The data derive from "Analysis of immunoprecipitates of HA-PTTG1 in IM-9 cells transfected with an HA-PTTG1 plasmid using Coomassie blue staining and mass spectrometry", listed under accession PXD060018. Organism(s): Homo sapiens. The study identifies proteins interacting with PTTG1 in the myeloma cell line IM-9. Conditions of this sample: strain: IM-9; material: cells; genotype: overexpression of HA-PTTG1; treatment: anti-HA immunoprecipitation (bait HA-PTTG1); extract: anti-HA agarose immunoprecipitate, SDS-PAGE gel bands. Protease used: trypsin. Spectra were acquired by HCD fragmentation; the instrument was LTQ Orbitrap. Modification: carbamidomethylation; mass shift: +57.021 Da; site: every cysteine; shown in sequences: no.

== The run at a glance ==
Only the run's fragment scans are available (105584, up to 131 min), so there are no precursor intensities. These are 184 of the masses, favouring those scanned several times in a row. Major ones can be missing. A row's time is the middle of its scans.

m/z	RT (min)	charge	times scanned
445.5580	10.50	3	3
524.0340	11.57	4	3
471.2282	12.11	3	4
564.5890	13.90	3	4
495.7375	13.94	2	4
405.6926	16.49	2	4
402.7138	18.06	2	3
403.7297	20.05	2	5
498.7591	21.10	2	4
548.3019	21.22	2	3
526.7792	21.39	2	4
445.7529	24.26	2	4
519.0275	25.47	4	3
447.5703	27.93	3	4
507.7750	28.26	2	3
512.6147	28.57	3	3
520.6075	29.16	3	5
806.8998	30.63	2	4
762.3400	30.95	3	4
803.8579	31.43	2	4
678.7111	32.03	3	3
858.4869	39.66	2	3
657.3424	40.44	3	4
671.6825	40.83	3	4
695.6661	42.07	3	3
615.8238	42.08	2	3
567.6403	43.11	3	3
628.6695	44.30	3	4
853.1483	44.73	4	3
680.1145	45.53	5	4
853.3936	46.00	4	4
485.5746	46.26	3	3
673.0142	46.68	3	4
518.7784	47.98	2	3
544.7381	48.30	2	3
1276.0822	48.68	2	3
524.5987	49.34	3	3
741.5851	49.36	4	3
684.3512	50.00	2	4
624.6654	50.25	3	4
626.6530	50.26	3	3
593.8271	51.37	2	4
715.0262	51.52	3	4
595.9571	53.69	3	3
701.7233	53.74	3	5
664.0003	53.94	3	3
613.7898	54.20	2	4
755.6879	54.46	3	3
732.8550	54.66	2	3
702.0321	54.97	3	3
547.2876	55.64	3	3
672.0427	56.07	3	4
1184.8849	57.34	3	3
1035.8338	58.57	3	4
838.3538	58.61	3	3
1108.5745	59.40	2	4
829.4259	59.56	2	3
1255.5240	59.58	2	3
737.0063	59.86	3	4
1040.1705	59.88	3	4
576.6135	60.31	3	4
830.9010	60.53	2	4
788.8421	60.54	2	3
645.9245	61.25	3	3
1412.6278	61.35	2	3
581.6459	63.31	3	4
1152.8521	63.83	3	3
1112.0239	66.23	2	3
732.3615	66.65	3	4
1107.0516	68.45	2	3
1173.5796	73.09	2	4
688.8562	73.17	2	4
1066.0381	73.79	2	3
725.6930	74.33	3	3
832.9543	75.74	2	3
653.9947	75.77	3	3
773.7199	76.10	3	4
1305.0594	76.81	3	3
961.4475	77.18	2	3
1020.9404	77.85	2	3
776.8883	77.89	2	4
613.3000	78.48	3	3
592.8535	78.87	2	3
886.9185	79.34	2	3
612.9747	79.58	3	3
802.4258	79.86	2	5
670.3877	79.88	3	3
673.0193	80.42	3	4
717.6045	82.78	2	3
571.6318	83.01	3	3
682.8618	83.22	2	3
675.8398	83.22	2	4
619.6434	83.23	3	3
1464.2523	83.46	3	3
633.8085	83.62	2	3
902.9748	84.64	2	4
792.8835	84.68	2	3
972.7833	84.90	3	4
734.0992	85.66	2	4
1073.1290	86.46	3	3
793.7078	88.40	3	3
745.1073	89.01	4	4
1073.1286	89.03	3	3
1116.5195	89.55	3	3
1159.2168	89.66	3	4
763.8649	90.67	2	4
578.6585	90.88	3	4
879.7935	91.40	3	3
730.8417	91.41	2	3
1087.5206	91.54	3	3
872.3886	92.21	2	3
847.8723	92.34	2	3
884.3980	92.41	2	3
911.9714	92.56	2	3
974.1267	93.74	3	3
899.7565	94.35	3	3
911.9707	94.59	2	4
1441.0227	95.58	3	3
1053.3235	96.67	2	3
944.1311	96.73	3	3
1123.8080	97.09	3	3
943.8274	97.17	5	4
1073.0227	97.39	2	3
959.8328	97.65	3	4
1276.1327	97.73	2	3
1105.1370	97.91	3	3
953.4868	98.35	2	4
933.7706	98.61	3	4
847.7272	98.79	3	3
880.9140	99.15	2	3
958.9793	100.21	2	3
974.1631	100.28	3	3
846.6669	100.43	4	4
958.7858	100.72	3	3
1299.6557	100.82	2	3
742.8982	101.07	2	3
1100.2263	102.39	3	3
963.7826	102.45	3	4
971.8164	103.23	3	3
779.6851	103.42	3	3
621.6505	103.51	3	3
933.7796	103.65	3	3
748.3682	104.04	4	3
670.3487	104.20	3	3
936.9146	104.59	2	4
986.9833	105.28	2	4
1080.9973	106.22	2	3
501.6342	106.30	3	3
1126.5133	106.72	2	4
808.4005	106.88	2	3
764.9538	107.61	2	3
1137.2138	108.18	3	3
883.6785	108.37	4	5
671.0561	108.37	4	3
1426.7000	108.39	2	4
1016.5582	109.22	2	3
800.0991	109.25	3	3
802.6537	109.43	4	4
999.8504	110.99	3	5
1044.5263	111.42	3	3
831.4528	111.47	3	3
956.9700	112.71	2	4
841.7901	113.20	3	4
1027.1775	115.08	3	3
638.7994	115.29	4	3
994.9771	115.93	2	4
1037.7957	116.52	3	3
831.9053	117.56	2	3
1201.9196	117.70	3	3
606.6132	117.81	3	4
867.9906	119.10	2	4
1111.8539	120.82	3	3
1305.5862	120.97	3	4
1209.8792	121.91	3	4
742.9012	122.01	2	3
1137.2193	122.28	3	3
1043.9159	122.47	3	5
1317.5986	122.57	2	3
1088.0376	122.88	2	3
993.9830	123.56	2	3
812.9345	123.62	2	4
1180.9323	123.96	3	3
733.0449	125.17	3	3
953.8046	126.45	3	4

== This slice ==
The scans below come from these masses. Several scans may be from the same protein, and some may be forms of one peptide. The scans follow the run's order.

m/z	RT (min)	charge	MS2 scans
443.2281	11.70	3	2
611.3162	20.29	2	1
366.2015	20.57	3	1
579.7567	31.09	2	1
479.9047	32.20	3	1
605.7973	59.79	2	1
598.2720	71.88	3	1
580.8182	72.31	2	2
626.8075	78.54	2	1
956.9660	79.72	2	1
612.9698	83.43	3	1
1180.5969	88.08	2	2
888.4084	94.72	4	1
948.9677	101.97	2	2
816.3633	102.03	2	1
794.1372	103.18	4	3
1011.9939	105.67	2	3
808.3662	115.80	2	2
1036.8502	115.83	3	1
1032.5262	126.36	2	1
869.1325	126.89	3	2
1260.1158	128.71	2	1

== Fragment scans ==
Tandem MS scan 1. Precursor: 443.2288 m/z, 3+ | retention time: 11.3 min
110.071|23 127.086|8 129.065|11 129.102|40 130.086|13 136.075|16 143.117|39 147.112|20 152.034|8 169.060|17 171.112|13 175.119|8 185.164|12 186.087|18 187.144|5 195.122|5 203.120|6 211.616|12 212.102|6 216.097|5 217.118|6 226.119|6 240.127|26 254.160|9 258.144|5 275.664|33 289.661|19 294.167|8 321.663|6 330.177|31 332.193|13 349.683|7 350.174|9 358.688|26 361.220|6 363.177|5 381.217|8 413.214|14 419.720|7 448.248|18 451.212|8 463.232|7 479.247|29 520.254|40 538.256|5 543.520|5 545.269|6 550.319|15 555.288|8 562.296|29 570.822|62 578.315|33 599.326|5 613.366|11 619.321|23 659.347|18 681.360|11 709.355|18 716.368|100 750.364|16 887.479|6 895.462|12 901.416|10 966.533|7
Peak annotations: y1 = 147.11; y3 = 332.19; y4 = 463.23; y5 = 520.25; y6 = 619.32; y7 = 750.36; b2 = 294.17; b3^2+ = 211.62; b4 = 479.25; b4^2+ = 240.13; b5 = 578.32; b5^2+ = 289.66; b6 = 709.36; y1-H2O = 129.10; y1-NH3 = 130.09; y2-NH3 = 258.14; a5 = 550.32; a6 = 681.36; immonium H = 110.07
Putative peptide: RHQGVMVGMGQK
Probability: 0.99
Lower-ranked matches: n/a
Protein: Actin, cytoplasmic 1 (ACTB, P60709) (or a close relative)

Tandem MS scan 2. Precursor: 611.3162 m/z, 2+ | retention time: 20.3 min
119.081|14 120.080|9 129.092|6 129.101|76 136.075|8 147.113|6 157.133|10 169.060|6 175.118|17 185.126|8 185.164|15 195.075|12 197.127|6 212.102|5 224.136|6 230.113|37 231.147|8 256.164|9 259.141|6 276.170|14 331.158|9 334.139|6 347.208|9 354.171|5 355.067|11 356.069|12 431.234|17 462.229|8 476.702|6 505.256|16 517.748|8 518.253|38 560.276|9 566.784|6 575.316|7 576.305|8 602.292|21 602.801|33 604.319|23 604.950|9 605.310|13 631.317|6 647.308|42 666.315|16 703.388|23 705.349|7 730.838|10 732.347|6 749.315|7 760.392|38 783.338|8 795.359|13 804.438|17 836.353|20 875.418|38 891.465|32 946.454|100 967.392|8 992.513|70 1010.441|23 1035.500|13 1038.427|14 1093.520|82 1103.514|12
Peak annotations: y1 = 175.12; y4 = 431.23; y5 = 560.28; y6 = 647.31; y7 = 760.39; y8 = 875.42; y9 = 946.45; y10 = 1093.52; b2 = 276.17; b3 = 347.21; b4 = 462.23; b5 = 575.32; b2-NH3 = 259.14; p-NH3^2+ = 602.80; int FAD = 334.14; immonium F = 120.08
Putative peptide: KFADLSEAANR
Probability: 0.99
Lower-ranked matches: n/a
Protein: Vimentin (VIM, P08670)

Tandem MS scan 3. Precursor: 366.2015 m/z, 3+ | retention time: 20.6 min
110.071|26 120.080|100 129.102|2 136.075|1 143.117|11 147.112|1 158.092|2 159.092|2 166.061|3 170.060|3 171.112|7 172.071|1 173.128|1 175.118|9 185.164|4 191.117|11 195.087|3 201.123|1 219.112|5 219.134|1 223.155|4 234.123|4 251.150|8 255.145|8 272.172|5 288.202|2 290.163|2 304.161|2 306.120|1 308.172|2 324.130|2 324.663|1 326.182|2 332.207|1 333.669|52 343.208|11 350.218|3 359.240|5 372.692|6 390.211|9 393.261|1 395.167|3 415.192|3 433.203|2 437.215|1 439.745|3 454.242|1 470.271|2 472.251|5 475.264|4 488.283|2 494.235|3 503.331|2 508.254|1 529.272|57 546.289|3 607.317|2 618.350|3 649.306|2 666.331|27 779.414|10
Peak annotations: y1 = 175.12; y2 = 272.17; y3 = 343.21; y4 = 472.25; y5 = 529.27; y6 = 666.33; y6^2+ = 333.67; y7 = 779.41; y7^2+ = 390.21; y8^2+ = 439.75; y9^2+ = 475.26; b2 = 219.11; y1-NH3 = 158.09; y2-NH3 = 255.15; y3-NH3 = 326.18; y4-H2O = 454.24; y6-NH3 = 649.31; y6-H2O^2+ = 324.66; a2 = 191.12; int AV-CO = 143.12; int AV = 171.11; int HG = 195.09; int LH-CO = 223.16; int LH = 251.15; int HGE-H2O = 306.12; int LHG = 308.17; int HGE = 324.13; int VLH = 350.22; int HGEA = 395.17; int LHGE = 437.22; immonium H = 110.07; immonium F = 120.08
Putative peptide: FAVLHGEAPR
Probability: 0.99
Lower-ranked matches: n/a
Protein: Eukaryotic translation initiation factor 3 subunit B (EIF3B, P55884)

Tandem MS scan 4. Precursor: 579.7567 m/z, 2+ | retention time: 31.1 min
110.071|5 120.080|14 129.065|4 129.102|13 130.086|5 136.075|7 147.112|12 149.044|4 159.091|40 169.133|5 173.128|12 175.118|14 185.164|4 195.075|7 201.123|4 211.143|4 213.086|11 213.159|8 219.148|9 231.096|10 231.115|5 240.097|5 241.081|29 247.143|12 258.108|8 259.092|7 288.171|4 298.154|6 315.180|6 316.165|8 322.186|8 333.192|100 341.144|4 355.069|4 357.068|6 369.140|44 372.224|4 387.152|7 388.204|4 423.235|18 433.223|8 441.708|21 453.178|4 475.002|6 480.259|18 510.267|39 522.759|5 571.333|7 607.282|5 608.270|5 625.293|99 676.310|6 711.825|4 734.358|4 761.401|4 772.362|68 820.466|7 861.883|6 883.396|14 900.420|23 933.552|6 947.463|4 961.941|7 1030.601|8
Peak annotations: y1 = 175.12; y2 = 322.19; y3 = 423.24; y4 = 510.27; y5 = 625.29; y6 = 772.36; y7 = 900.42; b2 = 259.09; b3 = 387.15; y5-H2O = 607.28; y5-NH3 = 608.27; y7-NH3 = 883.40; y7-H2O^2+ = 441.71; b2-H2O = 241.08; b3-H2O = 369.14; a2 = 231.10; int EQ-H2O = 240.10; int EQ = 258.11; immonium F = 120.08
Putative peptide: EEQFN[+0.9840]STFR
Probability: 0.99
Lower-ranked matches: n/a

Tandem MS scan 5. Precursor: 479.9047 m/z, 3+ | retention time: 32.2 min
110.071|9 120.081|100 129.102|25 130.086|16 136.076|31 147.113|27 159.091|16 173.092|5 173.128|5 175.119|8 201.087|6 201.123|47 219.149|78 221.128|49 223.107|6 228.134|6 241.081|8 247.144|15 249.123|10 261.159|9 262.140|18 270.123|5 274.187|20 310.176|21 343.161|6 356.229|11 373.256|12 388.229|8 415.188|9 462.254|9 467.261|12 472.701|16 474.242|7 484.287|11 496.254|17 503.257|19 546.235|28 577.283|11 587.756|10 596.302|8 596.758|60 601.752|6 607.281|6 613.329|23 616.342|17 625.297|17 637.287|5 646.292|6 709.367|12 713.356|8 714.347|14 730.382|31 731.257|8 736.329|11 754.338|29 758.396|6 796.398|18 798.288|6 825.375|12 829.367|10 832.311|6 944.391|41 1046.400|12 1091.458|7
Peak annotations: y1 = 147.11; y2 = 310.18; y3 = 496.25; y4 = 625.30; y5 = 754.34; y6 = 825.38; b3 = 356.23; b4 = 484.29; b5 = 613.33; y1-H2O = 129.10; y1-NH3 = 130.09; y4-H2O = 607.28; y5-H2O = 736.33; b4-NH3 = 467.26; b5-NH3 = 596.30; immonium Y = 136.08; immonium W = 159.09
Putative peptide: KNLQEAEEWYK
Probability: 0.99
Lower-ranked matches: n/a
Protein: Vimentin (VIM, P08670) (or a close relative)

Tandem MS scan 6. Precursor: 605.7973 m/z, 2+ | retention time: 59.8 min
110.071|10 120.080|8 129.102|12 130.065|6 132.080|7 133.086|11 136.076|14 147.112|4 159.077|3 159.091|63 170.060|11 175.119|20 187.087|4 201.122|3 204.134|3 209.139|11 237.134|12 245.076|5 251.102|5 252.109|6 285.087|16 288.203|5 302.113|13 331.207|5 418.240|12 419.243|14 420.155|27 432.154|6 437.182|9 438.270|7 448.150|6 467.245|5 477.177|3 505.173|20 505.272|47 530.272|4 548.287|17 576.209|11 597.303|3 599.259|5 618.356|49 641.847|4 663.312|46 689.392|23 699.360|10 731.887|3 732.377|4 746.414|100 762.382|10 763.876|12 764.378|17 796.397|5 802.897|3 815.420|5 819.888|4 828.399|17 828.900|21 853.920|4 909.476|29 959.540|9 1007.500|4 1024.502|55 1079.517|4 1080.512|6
Peak annotations: y1 = 175.12; y3 = 331.21; y4 = 418.24; y5 = 505.27; y6 = 618.36; y7 = 689.39; y8 = 746.41; y9 = 909.48; y10 = 1024.50; b2 = 302.11; b2-NH3 = 285.09; b3-NH3 = 448.15; b4-NH3 = 505.17; b5-NH3 = 576.21; a3 = 437.18; int LS = 201.12; immonium Y = 136.08; immonium W = 159.09
Putative peptide: WN[+0.9840]YGALSSGVR
Probability: 0.99
Lower-ranked matches: n/a

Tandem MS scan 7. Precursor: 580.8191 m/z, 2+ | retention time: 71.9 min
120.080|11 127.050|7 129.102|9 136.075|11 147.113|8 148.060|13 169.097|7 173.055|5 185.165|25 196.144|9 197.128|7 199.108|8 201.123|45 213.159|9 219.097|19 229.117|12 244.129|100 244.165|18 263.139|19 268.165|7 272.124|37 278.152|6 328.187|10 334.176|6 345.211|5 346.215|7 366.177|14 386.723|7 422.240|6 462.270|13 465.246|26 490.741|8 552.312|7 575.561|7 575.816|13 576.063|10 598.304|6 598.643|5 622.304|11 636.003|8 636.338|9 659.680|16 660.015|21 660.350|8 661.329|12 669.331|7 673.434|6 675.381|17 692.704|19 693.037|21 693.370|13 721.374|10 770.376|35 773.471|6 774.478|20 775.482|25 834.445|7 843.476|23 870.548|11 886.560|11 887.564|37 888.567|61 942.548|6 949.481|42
Peak annotations: y1 = 148.06; y2 = 219.10; b2 = 229.12; b3 = 366.18; b4 = 465.25; b6 = 675.38; b7^2+ = 386.72; b8 = 843.48; b8^2+ = 422.24; b9 = 942.55; a2 = 201.12
Putative peptide: DLHVPIPAVAE
Probability: 0.99
Lower-ranked matches: n/a

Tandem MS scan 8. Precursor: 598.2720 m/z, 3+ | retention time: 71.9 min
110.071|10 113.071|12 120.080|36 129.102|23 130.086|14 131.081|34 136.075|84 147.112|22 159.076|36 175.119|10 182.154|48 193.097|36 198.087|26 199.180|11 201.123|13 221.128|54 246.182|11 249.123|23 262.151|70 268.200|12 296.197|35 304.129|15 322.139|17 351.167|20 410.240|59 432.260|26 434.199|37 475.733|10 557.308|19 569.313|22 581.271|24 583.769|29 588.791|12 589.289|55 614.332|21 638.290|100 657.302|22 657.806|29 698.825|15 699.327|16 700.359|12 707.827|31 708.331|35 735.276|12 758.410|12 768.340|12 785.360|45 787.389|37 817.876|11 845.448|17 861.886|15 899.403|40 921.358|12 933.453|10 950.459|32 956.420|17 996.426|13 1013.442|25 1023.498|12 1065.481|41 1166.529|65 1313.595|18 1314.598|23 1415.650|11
Peak annotations: y1 = 175.12; y8 = 1065.48; y9 = 1166.53; y9^2+ = 583.77; y10 = 1313.60; y10^2+ = 657.30; y11^2+ = 707.83; y13^2+ = 817.88; b2 = 159.08; y11-H2O^2+ = 698.83; b3-H2O = 198.09; a2 = 131.08; int GYT-H2O = 304.13; int GYT = 322.14; immonium H = 110.07; immonium F = 120.08; immonium Y = 136.08; y10^2+ iso1 = 657.81; y11-H2O^2+ iso1 = 699.33; y11^2+ iso1 = 708.33; y10 iso1 = 1314.60
Putative peptide: ASGYTFTSYAM[+15.9949]HWVR
Probability: 0.90
Lower-ranked matches: n/a
Protein: Immunoglobulin heavy variable 1-3 (IGHV1-3, A0A0C4DH29)

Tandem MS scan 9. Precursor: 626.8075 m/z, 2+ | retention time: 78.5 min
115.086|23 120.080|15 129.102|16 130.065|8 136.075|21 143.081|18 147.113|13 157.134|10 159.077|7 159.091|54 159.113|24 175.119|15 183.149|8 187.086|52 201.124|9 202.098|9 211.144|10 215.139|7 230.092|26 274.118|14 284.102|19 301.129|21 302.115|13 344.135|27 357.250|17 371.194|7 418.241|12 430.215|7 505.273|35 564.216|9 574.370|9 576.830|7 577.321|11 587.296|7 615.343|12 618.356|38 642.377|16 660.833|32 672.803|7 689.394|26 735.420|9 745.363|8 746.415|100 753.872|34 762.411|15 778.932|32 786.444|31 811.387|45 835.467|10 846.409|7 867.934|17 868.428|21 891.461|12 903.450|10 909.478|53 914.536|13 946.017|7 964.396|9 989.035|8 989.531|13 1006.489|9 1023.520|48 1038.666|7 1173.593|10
Compared with scan 6, the neutral mass is about 42.02 Da heavier. The peaks in common include that scan's y1, y4, y5, y6, y7, y8 and y9. Moved by the same mass: scan 6's b2 to 344.14.
Peak annotations: y1 = 175.12; y4 = 418.24; y5 = 505.27; y6 = 618.36; y7 = 689.39; y8 = 746.42; y9 = 909.48; y10 = 1023.52; b1 = 230.09; b2 = 344.14; b4 = 564.22; y9-H2O = 891.46; y10-NH3 = 1006.49; a1 = 202.10; int LS = 201.12; immonium Y = 136.08; immonium W = 159.09
Putative peptide: [+43.0058]-WNYGALSSGVR
Probability: 0.90
Lower-ranked matches: n/a

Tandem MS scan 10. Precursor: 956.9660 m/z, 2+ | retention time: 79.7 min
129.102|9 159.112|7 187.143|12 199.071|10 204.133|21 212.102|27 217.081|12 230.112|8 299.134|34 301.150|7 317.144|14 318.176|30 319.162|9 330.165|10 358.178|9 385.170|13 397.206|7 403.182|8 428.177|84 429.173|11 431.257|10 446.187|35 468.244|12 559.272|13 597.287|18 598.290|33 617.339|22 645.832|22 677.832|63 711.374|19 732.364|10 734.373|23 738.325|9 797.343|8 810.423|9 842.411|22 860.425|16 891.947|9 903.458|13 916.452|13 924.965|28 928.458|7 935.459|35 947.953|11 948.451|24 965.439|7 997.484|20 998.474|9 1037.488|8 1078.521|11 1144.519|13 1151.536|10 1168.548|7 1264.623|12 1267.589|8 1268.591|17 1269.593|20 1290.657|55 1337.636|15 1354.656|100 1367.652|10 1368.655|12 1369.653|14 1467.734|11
Peak annotations: y2 = 204.13; y3 = 318.18; y4 = 431.26; y5 = 617.34; y6 = 732.36; y7 = 860.43; y8 = 997.48; y9 = 1144.52; y11 = 1354.66; y11^2+ = 677.83; y12 = 1467.73; y12^2+ = 734.37; y14^2+ = 842.41; y15^2+ = 891.95; b2 = 230.11; b3 = 317.14; b4 = 446.19; b5 = 559.27; b8 = 916.45; y1-H2O = 129.10; y3-NH3 = 301.15; y11-CH4SO = 1290.66; y11-NH3 = 1337.64; y11-CH4SO^2+ = 645.83; b2-H2O = 212.10; b3-H2O = 299.13; b4-H2O = 428.18; p-CH4SO^2+ = 924.97; p-H2O^2+ = 947.95; p-NH3^2+ = 948.45; int SE-H2O = 199.07; int SE = 217.08; int SEL = 330.17; int PIM[+15.9949] = 358.18; int PIM[+15.9949]HQD = 738.33
Putative peptide: [+43.0058]-SVSELPIM[+15.9949]HQDWLNGK
Probability: 0.90
Lower-ranked matches: n/a

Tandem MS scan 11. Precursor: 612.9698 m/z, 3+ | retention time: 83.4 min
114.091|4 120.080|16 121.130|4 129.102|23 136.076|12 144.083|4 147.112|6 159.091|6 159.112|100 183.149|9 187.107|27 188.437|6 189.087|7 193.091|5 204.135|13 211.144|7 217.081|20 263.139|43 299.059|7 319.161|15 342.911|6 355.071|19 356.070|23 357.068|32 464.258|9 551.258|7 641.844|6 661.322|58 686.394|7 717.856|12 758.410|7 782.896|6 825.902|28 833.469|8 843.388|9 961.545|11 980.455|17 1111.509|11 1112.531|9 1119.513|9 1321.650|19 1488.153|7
Peak annotations: y1 = 147.11; y2 = 204.14; y7 = 843.39; y8 = 980.46; y9 = 1111.51; y11 = 1321.65; y11^2+ = 661.32; y12^2+ = 717.86; y14^2+ = 825.90; b2 = 187.11; y1-H2O = 129.10; a2 = 159.11; int LP-CO = 183.15; int SE-CO = 189.09; int LP = 211.14; int SE = 217.08; immonium W = 159.09
Putative peptide: SVSELPIMHQDWLN[-17.0265]GK
Probability: 0.50
Lower-ranked matches: SVSELPIMHQ[-17.0265]DWLNGK (confidence 0.20)

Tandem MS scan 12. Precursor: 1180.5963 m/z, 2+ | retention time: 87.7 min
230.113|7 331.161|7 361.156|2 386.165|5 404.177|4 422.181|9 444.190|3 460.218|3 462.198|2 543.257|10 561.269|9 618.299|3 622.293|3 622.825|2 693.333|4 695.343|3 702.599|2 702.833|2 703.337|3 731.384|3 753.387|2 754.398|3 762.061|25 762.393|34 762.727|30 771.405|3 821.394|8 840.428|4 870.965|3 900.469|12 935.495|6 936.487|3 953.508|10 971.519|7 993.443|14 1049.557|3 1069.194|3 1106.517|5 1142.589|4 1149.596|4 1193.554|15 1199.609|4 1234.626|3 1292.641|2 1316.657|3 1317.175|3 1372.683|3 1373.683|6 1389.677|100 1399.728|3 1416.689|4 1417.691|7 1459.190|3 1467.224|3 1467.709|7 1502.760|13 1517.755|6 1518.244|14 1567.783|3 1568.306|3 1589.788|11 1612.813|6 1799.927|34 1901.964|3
Peak annotations: y3 = 422.18; y5 = 622.29; y6 = 693.33; y7 = 821.39; y9 = 993.44; y10 = 1106.52; y11 = 1193.55; y13 = 1389.68; y13^2+ = 695.34; y14 = 1502.76; y15 = 1589.79; y17 = 1799.93; y17^2+ = 900.47; b4 = 460.22; b5 = 561.27; b7 = 771.41; b9 = 971.52; b5-H2O = 543.26; b7-H2O = 753.39; b8-H2O = 840.43; b9-H2O = 953.51; int TQ = 230.11; int TQT = 331.16; int MTQT = 462.20
Putative peptide: VMTQTPLSLPVSLGDQASISCR
Probability: 0.99
Lower-ranked matches: n/a

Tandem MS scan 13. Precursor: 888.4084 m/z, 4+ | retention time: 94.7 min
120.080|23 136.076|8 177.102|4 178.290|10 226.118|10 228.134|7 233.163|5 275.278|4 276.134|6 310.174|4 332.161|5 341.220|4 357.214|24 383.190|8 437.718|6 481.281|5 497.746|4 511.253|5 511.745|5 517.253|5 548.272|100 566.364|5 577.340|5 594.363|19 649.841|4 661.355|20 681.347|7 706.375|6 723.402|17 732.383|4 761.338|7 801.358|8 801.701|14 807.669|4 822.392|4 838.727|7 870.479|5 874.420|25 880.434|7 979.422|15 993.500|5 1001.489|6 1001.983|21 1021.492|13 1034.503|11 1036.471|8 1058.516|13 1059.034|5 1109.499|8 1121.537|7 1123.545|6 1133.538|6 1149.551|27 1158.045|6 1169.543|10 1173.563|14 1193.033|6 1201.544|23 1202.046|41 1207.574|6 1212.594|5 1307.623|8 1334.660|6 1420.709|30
Peak annotations: y10 = 1207.57; y17^2+ = 979.42; y19^2+ = 1109.50; y21^2+ = 1201.54; y21^3+ = 801.36; b6 = 761.34; b7 = 874.42; b7^2+ = 437.72; b8 = 1021.49; b8^2+ = 511.25; b9 = 1149.55; y21-CH4SO^2+ = 1169.54; y21-NH3^2+ = 1193.03; a8 = 993.50; int PSF = 332.16; immonium F = 120.08; y21^2+ iso1 = 1202.05
Putative peptide: FRCPEALFQPSFLGM[+15.9949]ESCGIHETTFNSIMK
Probability: 0.35
Lower-ranked matches: FRCPEALFQPSFLGMESCGIHETTFNSIM[+15.9949]K (confidence 0.05)
Protein: Actin, cytoplasmic 1 (ACTB, P60709) (or a close relative), if the peptide is right

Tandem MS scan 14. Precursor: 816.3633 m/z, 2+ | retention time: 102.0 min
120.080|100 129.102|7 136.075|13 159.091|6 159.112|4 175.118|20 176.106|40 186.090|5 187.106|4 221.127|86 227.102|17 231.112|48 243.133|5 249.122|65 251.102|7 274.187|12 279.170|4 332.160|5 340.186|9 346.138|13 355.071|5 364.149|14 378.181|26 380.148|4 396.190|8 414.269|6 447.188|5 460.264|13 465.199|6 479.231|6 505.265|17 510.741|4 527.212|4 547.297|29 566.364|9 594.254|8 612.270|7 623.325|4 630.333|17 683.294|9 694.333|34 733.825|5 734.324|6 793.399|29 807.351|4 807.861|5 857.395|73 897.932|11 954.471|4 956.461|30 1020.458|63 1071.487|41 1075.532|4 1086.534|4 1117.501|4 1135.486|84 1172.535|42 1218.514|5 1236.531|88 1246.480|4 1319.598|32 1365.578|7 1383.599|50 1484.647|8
Peak annotations: y1 = 175.12; y2 = 274.19; y3 = 460.26; y4 = 547.30; y5 = 694.33; y6 = 857.40; y7 = 1020.46; y8 = 1135.49; y9 = 1236.53; y10 = 1383.60; y11 = 1484.65; b2 = 249.12; b3 = 396.19; b5 = 612.27; y5-CH4SO = 630.33; y6-CH4SO = 793.40; y7-CH4SO = 956.46; y8-CH4SO = 1071.49; y9-CH4SO = 1172.54; y9-H2O = 1218.51; y10-CH4SO = 1319.60; y10-H2O = 1365.58; y10-H2O^2+ = 683.29; y11-H2O^2+ = 733.83; b2-H2O = 231.11; b3-H2O = 378.18; b4-H2O = 479.23; b5-H2O = 594.25; a2 = 221.13; p-H2O^2+ = 807.35; int FTD-H2O = 346.14; int FTD = 364.15; int TFTD = 465.20; int FTDY = 527.21; immonium F = 120.08; immonium Y = 136.08; immonium W = 159.09; y11-H2O^2+ iso1 = 734.32
Putative peptide: FTFTDYYM[+15.9949]SWVR
Probability: 0.99
Lower-ranked matches: n/a

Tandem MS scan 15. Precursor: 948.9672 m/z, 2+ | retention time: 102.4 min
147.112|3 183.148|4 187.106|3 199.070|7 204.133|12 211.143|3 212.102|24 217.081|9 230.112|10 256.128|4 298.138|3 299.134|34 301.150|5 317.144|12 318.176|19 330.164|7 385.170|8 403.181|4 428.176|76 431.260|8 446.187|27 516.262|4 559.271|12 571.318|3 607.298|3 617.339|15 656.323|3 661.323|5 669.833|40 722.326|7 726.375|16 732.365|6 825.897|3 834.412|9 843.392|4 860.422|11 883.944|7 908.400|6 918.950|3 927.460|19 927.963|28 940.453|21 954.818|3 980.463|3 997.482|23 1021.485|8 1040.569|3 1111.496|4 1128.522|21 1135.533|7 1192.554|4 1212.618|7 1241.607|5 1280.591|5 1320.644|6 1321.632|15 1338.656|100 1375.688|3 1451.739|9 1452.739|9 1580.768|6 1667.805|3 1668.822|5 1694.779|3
Against scan 10, the neutral mass is about 16.00 Da lighter. The peaks in common include scan 10's b5, y2, y3, y4, y5, y6, y7 and y8. Shifted by that mass, divided by the ion's charge: scan 10's y9 to 1128.52, y11 to 1338.66, y11^2+ to 669.83, y12 to 1451.74, y12^2+ to 726.38.
Peak annotations: y1 = 147.11; y2 = 204.13; y3 = 318.18; y4 = 431.26; y5 = 617.34; y6 = 732.37; y7 = 860.42; y8 = 997.48; y9 = 1128.52; y10 = 1241.61; y11 = 1338.66; y11^2+ = 669.83; y12 = 1451.74; y12^2+ = 726.38; y14 = 1667.81; y14^2+ = 834.41; y15^2+ = 883.94; b2 = 230.11; b3 = 317.14; b4 = 446.19; b5 = 559.27; b6 = 656.32; b11 = 1280.59; y2-NH3 = 187.11; y3-NH3 = 301.15; y7-NH3 = 843.39; y8-NH3 = 980.46; y9-NH3 = 1111.50; y11-H2O = 1320.64; y11-NH3 = 1321.63; y11-NH3^2+ = 661.32; y14-NH3^2+ = 825.90; b2-H2O = 212.10; b3-H2O = 299.13; b4-H2O = 428.18; p-NH3^2+ = 940.45; int LP-CO = 183.15; int SE-H2O = 199.07; int LP = 211.14; int SE = 217.08; int SEL = 330.16; int PIMHQ = 607.30; int PIMHQD = 722.33; y12 iso1 = 1452.74; y14 iso1 = 1668.82
Putative peptide: [+43.0058]-SVSELPIMHQDWLNGK
Probability: 0.90
Lower-ranked matches: n/a

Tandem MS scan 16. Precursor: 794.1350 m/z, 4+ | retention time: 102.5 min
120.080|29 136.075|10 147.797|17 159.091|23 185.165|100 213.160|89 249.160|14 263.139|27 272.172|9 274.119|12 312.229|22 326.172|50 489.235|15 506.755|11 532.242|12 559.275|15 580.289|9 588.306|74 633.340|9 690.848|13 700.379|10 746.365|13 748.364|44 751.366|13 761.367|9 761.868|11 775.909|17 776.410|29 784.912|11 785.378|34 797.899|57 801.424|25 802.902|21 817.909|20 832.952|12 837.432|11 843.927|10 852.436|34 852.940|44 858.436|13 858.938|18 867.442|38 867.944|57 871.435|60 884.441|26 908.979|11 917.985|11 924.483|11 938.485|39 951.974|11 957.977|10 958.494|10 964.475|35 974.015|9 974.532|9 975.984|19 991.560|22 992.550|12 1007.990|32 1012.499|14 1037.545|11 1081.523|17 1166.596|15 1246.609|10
Peak annotations: y2 = 272.17; y6 = 700.38; y7 = 801.42; y8 = 938.49; y9 = 1037.55; y10 = 1166.60; y11^2+ = 633.34; y12^2+ = 690.85; y13^2+ = 748.36; y14^2+ = 797.90; y15^2+ = 871.44; y16^2+ = 964.48; y17^2+ = 1007.99; y18^2+ = 1081.52; b5 = 559.28; b7 = 785.38; b8 = 884.44; b9 = 1012.50; b9^2+ = 506.76; b10^2+ = 580.29; b11 = 1246.61; int PEV = 326.17; immonium F = 120.08; immonium W = 159.09
Putative peptide: ISKDDPEVQFSWFVDDVEVHTAQTQPR
Probability: 0.99
Lower-ranked matches: n/a

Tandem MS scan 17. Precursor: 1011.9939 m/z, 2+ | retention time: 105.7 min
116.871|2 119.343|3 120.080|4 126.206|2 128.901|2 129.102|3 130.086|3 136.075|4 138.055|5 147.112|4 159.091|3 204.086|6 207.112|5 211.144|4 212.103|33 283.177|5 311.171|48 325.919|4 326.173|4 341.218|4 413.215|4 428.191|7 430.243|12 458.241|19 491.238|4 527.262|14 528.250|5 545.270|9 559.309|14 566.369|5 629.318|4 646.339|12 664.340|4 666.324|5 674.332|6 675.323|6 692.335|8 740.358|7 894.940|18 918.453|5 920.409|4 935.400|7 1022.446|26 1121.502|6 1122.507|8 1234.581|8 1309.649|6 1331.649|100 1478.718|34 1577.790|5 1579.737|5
Peak annotations: y1 = 147.11; y5 = 559.31; y6 = 646.34; y8 = 935.40; y9 = 1022.45; y10 = 1121.50; y11 = 1234.58; y12 = 1331.65; y12^2+ = 666.32; y13 = 1478.72; y14 = 1577.79; y16^2+ = 894.94; b5 = 545.27; b6 = 692.34; y1-H2O = 129.10; y1-NH3 = 130.09; y6-NH3 = 629.32; b4-H2O = 428.19; b5-H2O = 527.26; b5-NH3 = 528.25; b6-H2O = 674.33; b6-NH3 = 675.32; a2 = 207.11; a6 = 664.34; int PL = 211.14; int PN = 212.10; int PNV = 311.17; int FPNV = 458.24; immonium F = 120.08; y10 iso1 = 1122.51
Putative peptide: SFPNVFPLVSCESPLSDK
Probability: 0.99
Lower-ranked matches: n/a

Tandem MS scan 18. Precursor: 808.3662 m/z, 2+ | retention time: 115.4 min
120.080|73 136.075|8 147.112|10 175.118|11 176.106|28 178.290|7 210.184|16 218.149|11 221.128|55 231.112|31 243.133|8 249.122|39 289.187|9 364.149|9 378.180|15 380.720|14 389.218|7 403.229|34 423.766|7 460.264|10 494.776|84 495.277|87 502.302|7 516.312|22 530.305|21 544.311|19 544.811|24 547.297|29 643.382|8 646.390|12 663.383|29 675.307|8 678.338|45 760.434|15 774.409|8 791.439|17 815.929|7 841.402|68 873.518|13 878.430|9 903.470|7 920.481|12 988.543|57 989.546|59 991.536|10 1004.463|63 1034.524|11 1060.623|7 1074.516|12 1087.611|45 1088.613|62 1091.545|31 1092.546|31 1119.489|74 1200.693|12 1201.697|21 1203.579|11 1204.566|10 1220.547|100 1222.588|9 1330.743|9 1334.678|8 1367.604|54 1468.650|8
Compared with scan 14, the neutral mass is about 15.99 Da lighter. Shared peaks include that scan's b2, y1, y3 and y4. Shifted by that mass: scan 14's y5 to 678.34, y6 to 841.40, y7 to 1004.46, y8 to 1119.49, y9 to 1220.55.
Peak annotations: y1 = 175.12; y3 = 460.26; y4 = 547.30; y5 = 678.34; y6 = 841.40; y7 = 1004.46; y8 = 1119.49; y9 = 1220.55; y10 = 1367.60; y11 = 1468.65; b2 = 249.12; y10-H2O^2+ = 675.31; b2-H2O = 231.11; b3-H2O = 378.18; a2 = 221.13; int FTD = 364.15; immonium F = 120.08; immonium Y = 136.08
Putative peptide: FTFTDYYMSWVR
Probability: 0.99
Lower-ranked matches: n/a

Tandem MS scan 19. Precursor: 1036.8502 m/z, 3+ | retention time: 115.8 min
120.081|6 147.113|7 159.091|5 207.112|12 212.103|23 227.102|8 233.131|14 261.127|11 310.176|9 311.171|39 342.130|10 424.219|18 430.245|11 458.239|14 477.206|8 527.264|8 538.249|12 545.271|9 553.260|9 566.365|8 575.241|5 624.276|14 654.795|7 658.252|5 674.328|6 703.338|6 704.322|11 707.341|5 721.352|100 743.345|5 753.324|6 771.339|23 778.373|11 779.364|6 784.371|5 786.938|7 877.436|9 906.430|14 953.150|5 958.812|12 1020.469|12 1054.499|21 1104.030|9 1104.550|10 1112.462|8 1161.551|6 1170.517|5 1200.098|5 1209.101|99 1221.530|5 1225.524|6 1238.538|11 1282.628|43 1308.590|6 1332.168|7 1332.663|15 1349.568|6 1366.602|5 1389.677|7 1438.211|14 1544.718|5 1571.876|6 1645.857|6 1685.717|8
Peak annotations: y7 = 778.37; y8 = 877.44; y19^2+ = 1054.50; y20^2+ = 1104.03; y22^2+ = 1209.10; y23^2+ = 1282.63; y24^2+ = 1332.17; y26^3+ = 958.81; b5 = 545.27; y22-H2O^2+ = 1200.10; b5-H2O = 527.26; b6-H2O = 674.33; b14-NH3 = 1544.72; a2 = 207.11; int PNV = 311.17; int FPNV = 458.24; immonium F = 120.08; y24^2+ iso1 = 1332.66
Putative peptide: SFPNVFPLVSCESPLSDKNLVAMGCLAR
Probability: 0.90
Lower-ranked matches: n/a

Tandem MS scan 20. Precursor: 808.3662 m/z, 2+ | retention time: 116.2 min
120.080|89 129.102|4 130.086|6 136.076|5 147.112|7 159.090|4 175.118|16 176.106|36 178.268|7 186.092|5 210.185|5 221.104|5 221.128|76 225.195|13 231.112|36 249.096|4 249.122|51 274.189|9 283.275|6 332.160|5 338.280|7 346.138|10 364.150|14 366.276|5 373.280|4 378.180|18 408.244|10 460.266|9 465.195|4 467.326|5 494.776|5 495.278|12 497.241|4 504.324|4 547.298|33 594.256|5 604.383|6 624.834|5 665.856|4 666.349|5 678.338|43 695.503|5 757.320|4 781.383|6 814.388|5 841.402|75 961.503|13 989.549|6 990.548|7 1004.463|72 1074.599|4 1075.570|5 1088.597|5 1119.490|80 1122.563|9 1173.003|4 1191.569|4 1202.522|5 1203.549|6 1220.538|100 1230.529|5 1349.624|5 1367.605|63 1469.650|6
The same precursor as scan 18. Recurring here: scan 18's y3, y4, y5, y6, y7, y8, y9 and y10.
Peak annotations: y1 = 175.12; y2 = 274.19; y3 = 460.27; y4 = 547.30; y5 = 678.34; y6 = 841.40; y7 = 1004.46; y8 = 1119.49; y9 = 1220.54; y10 = 1367.61; b2 = 249.12; b4 = 497.24; y9-H2O = 1202.52; b2-H2O = 231.11; b3-H2O = 378.18; b5-H2O = 594.26; b6-H2O = 757.32; a2 = 221.13; int FTD-H2O = 346.14; int FTD = 364.15; int TFTD = 465.20; immonium F = 120.08; immonium Y = 136.08; immonium W = 159.09
Putative peptide: FTFTDYYMSWVR
Probability: 0.99
Lower-ranked matches: n/a

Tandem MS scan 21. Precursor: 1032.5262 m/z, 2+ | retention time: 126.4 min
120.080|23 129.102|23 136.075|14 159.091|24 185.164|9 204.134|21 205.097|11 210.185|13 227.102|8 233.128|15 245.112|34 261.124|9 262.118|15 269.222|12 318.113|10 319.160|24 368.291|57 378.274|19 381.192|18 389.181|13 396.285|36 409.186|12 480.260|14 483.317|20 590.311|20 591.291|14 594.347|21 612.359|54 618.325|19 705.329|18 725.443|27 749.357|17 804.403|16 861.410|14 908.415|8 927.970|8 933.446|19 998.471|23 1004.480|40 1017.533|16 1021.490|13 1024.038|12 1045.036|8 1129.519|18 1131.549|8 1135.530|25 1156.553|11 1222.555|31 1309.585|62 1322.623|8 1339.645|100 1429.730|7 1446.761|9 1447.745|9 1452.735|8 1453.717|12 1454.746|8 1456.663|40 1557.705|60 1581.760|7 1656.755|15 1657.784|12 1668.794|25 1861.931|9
Peak annotations: no ion series assigned
Putative peptide: no confident match

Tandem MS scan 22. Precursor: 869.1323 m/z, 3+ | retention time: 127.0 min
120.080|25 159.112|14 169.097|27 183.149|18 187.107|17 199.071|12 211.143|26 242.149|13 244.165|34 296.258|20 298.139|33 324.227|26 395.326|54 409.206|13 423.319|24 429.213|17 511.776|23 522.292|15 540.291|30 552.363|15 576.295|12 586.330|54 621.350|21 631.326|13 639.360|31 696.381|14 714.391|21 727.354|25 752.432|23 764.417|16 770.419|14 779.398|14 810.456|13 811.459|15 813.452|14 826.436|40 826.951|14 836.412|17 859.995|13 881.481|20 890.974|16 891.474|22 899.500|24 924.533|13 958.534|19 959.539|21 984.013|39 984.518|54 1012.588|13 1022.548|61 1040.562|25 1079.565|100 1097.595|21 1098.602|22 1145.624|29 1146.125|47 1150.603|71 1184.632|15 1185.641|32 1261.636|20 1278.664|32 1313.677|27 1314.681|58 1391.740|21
Peak annotations: y2 = 244.17; y6 = 727.35; y9 = 1022.55; y9^2+ = 511.78; y10 = 1079.57; y10^2+ = 540.29; y11 = 1150.60; y12 = 1278.66; y13 = 1391.74; y13^2+ = 696.38; y16^2+ = 890.97; y17^2+ = 984.01; y18^2+ = 1040.56; y20^2+ = 1145.62; b2 = 187.11; y12-NH3 = 1261.64; y12-NH3^2+ = 631.33; b2-H2O = 169.10; b3-H2O = 298.14; a2 = 159.11; int PL-CO = 183.15; int PL = 211.14; int LQ = 242.15; int PLL = 324.23; int LWE = 429.21; int PLLWEL = 752.43; immonium F = 120.08; y16^2+ iso1 = 891.47; y17^2+ iso1 = 984.52; y20^2+ iso1 = 1146.13
Putative peptide: VSEPLLWELFLQAGPVVNTHMPK
Probability: 0.99
Lower-ranked matches: n/a
Protein: Splicing factor 3B subunit 4 (SF3B4, Q15427)

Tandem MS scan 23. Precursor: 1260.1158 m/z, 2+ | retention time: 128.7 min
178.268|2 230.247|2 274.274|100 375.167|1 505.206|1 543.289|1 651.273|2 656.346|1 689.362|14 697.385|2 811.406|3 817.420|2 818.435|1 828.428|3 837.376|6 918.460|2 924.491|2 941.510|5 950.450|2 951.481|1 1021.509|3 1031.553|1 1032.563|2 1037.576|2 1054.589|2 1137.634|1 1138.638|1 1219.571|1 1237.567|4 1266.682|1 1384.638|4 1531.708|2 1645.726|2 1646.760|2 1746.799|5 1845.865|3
Peak annotations: y4 = 651.27; y6 = 837.38; y7 = 950.45; y10 = 1237.57; y11 = 1384.64; y12 = 1531.71; y14 = 1746.80; y15 = 1845.87; y3-NH3 = 505.21; y10-H2O = 1219.57; b6-H2O = 656.35
Putative peptide: VSLTCLVTNFFSEAISVEW[+31.9898]ER
Probability: 0.85
Lower-ranked matches: n/a

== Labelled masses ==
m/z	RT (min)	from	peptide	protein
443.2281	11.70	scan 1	RHQGVMVGMGQK	ACTB (or a close relative)
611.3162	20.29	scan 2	KFADLSEAANR	VIM
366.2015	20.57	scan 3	FAVLHGEAPR	EIF3B
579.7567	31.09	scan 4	EEQFN[+0.9840]STFR	-
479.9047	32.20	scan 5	KNLQEAEEWYK	VIM (or a close relative)
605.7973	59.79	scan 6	WN[+0.9840]YGALSSGVR	-
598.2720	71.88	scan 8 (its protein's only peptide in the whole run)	ASGYTFTSYAM[+15.9949]HWVR	IGHV1-3 (rests on one peptide)
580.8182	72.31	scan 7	DLHVPIPAVAE	-
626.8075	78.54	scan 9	[+43.0058]-WNYGALSSGVR	-
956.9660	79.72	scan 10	[+43.0058]-SVSELPIM[+15.9949]HQDWLNGK	-
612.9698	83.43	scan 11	SVSELPIMHQDWLN[-17.0265]GK (uncertain)	-
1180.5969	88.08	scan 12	VMTQTPLSLPVSLGDQASISCR	-
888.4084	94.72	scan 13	FRCPEALFQPSFLGM[+15.9949]ESCGIHETTFNSIMK (only a guess)	ACTB (or a close relative), if the peptide is right
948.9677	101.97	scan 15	[+43.0058]-SVSELPIMHQDWLNGK	-
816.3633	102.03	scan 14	FTFTDYYM[+15.9949]SWVR	-
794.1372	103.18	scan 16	ISKDDPEVQFSWFVDDVEVHTAQTQPR	-
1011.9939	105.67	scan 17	SFPNVFPLVSCESPLSDK	-
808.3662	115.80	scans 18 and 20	FTFTDYYMSWVR	-
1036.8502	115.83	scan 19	SFPNVFPLVSCESPLSDKNLVAMGCLAR	-
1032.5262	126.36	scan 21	unlabelled	-
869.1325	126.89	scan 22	VSEPLLWELFLQAGPVVNTHMPK	SF3B4
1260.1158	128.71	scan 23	VSLTCLVTNFFSEAISVEW[+31.9898]ER	-

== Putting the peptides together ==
- Scans 2 and 5: 2 peptides of Vimentin (VIM, P08670). These scans cover residues 282-292 and 294-304 of its 466 residues. 1 of the peptides could also come from a close relative.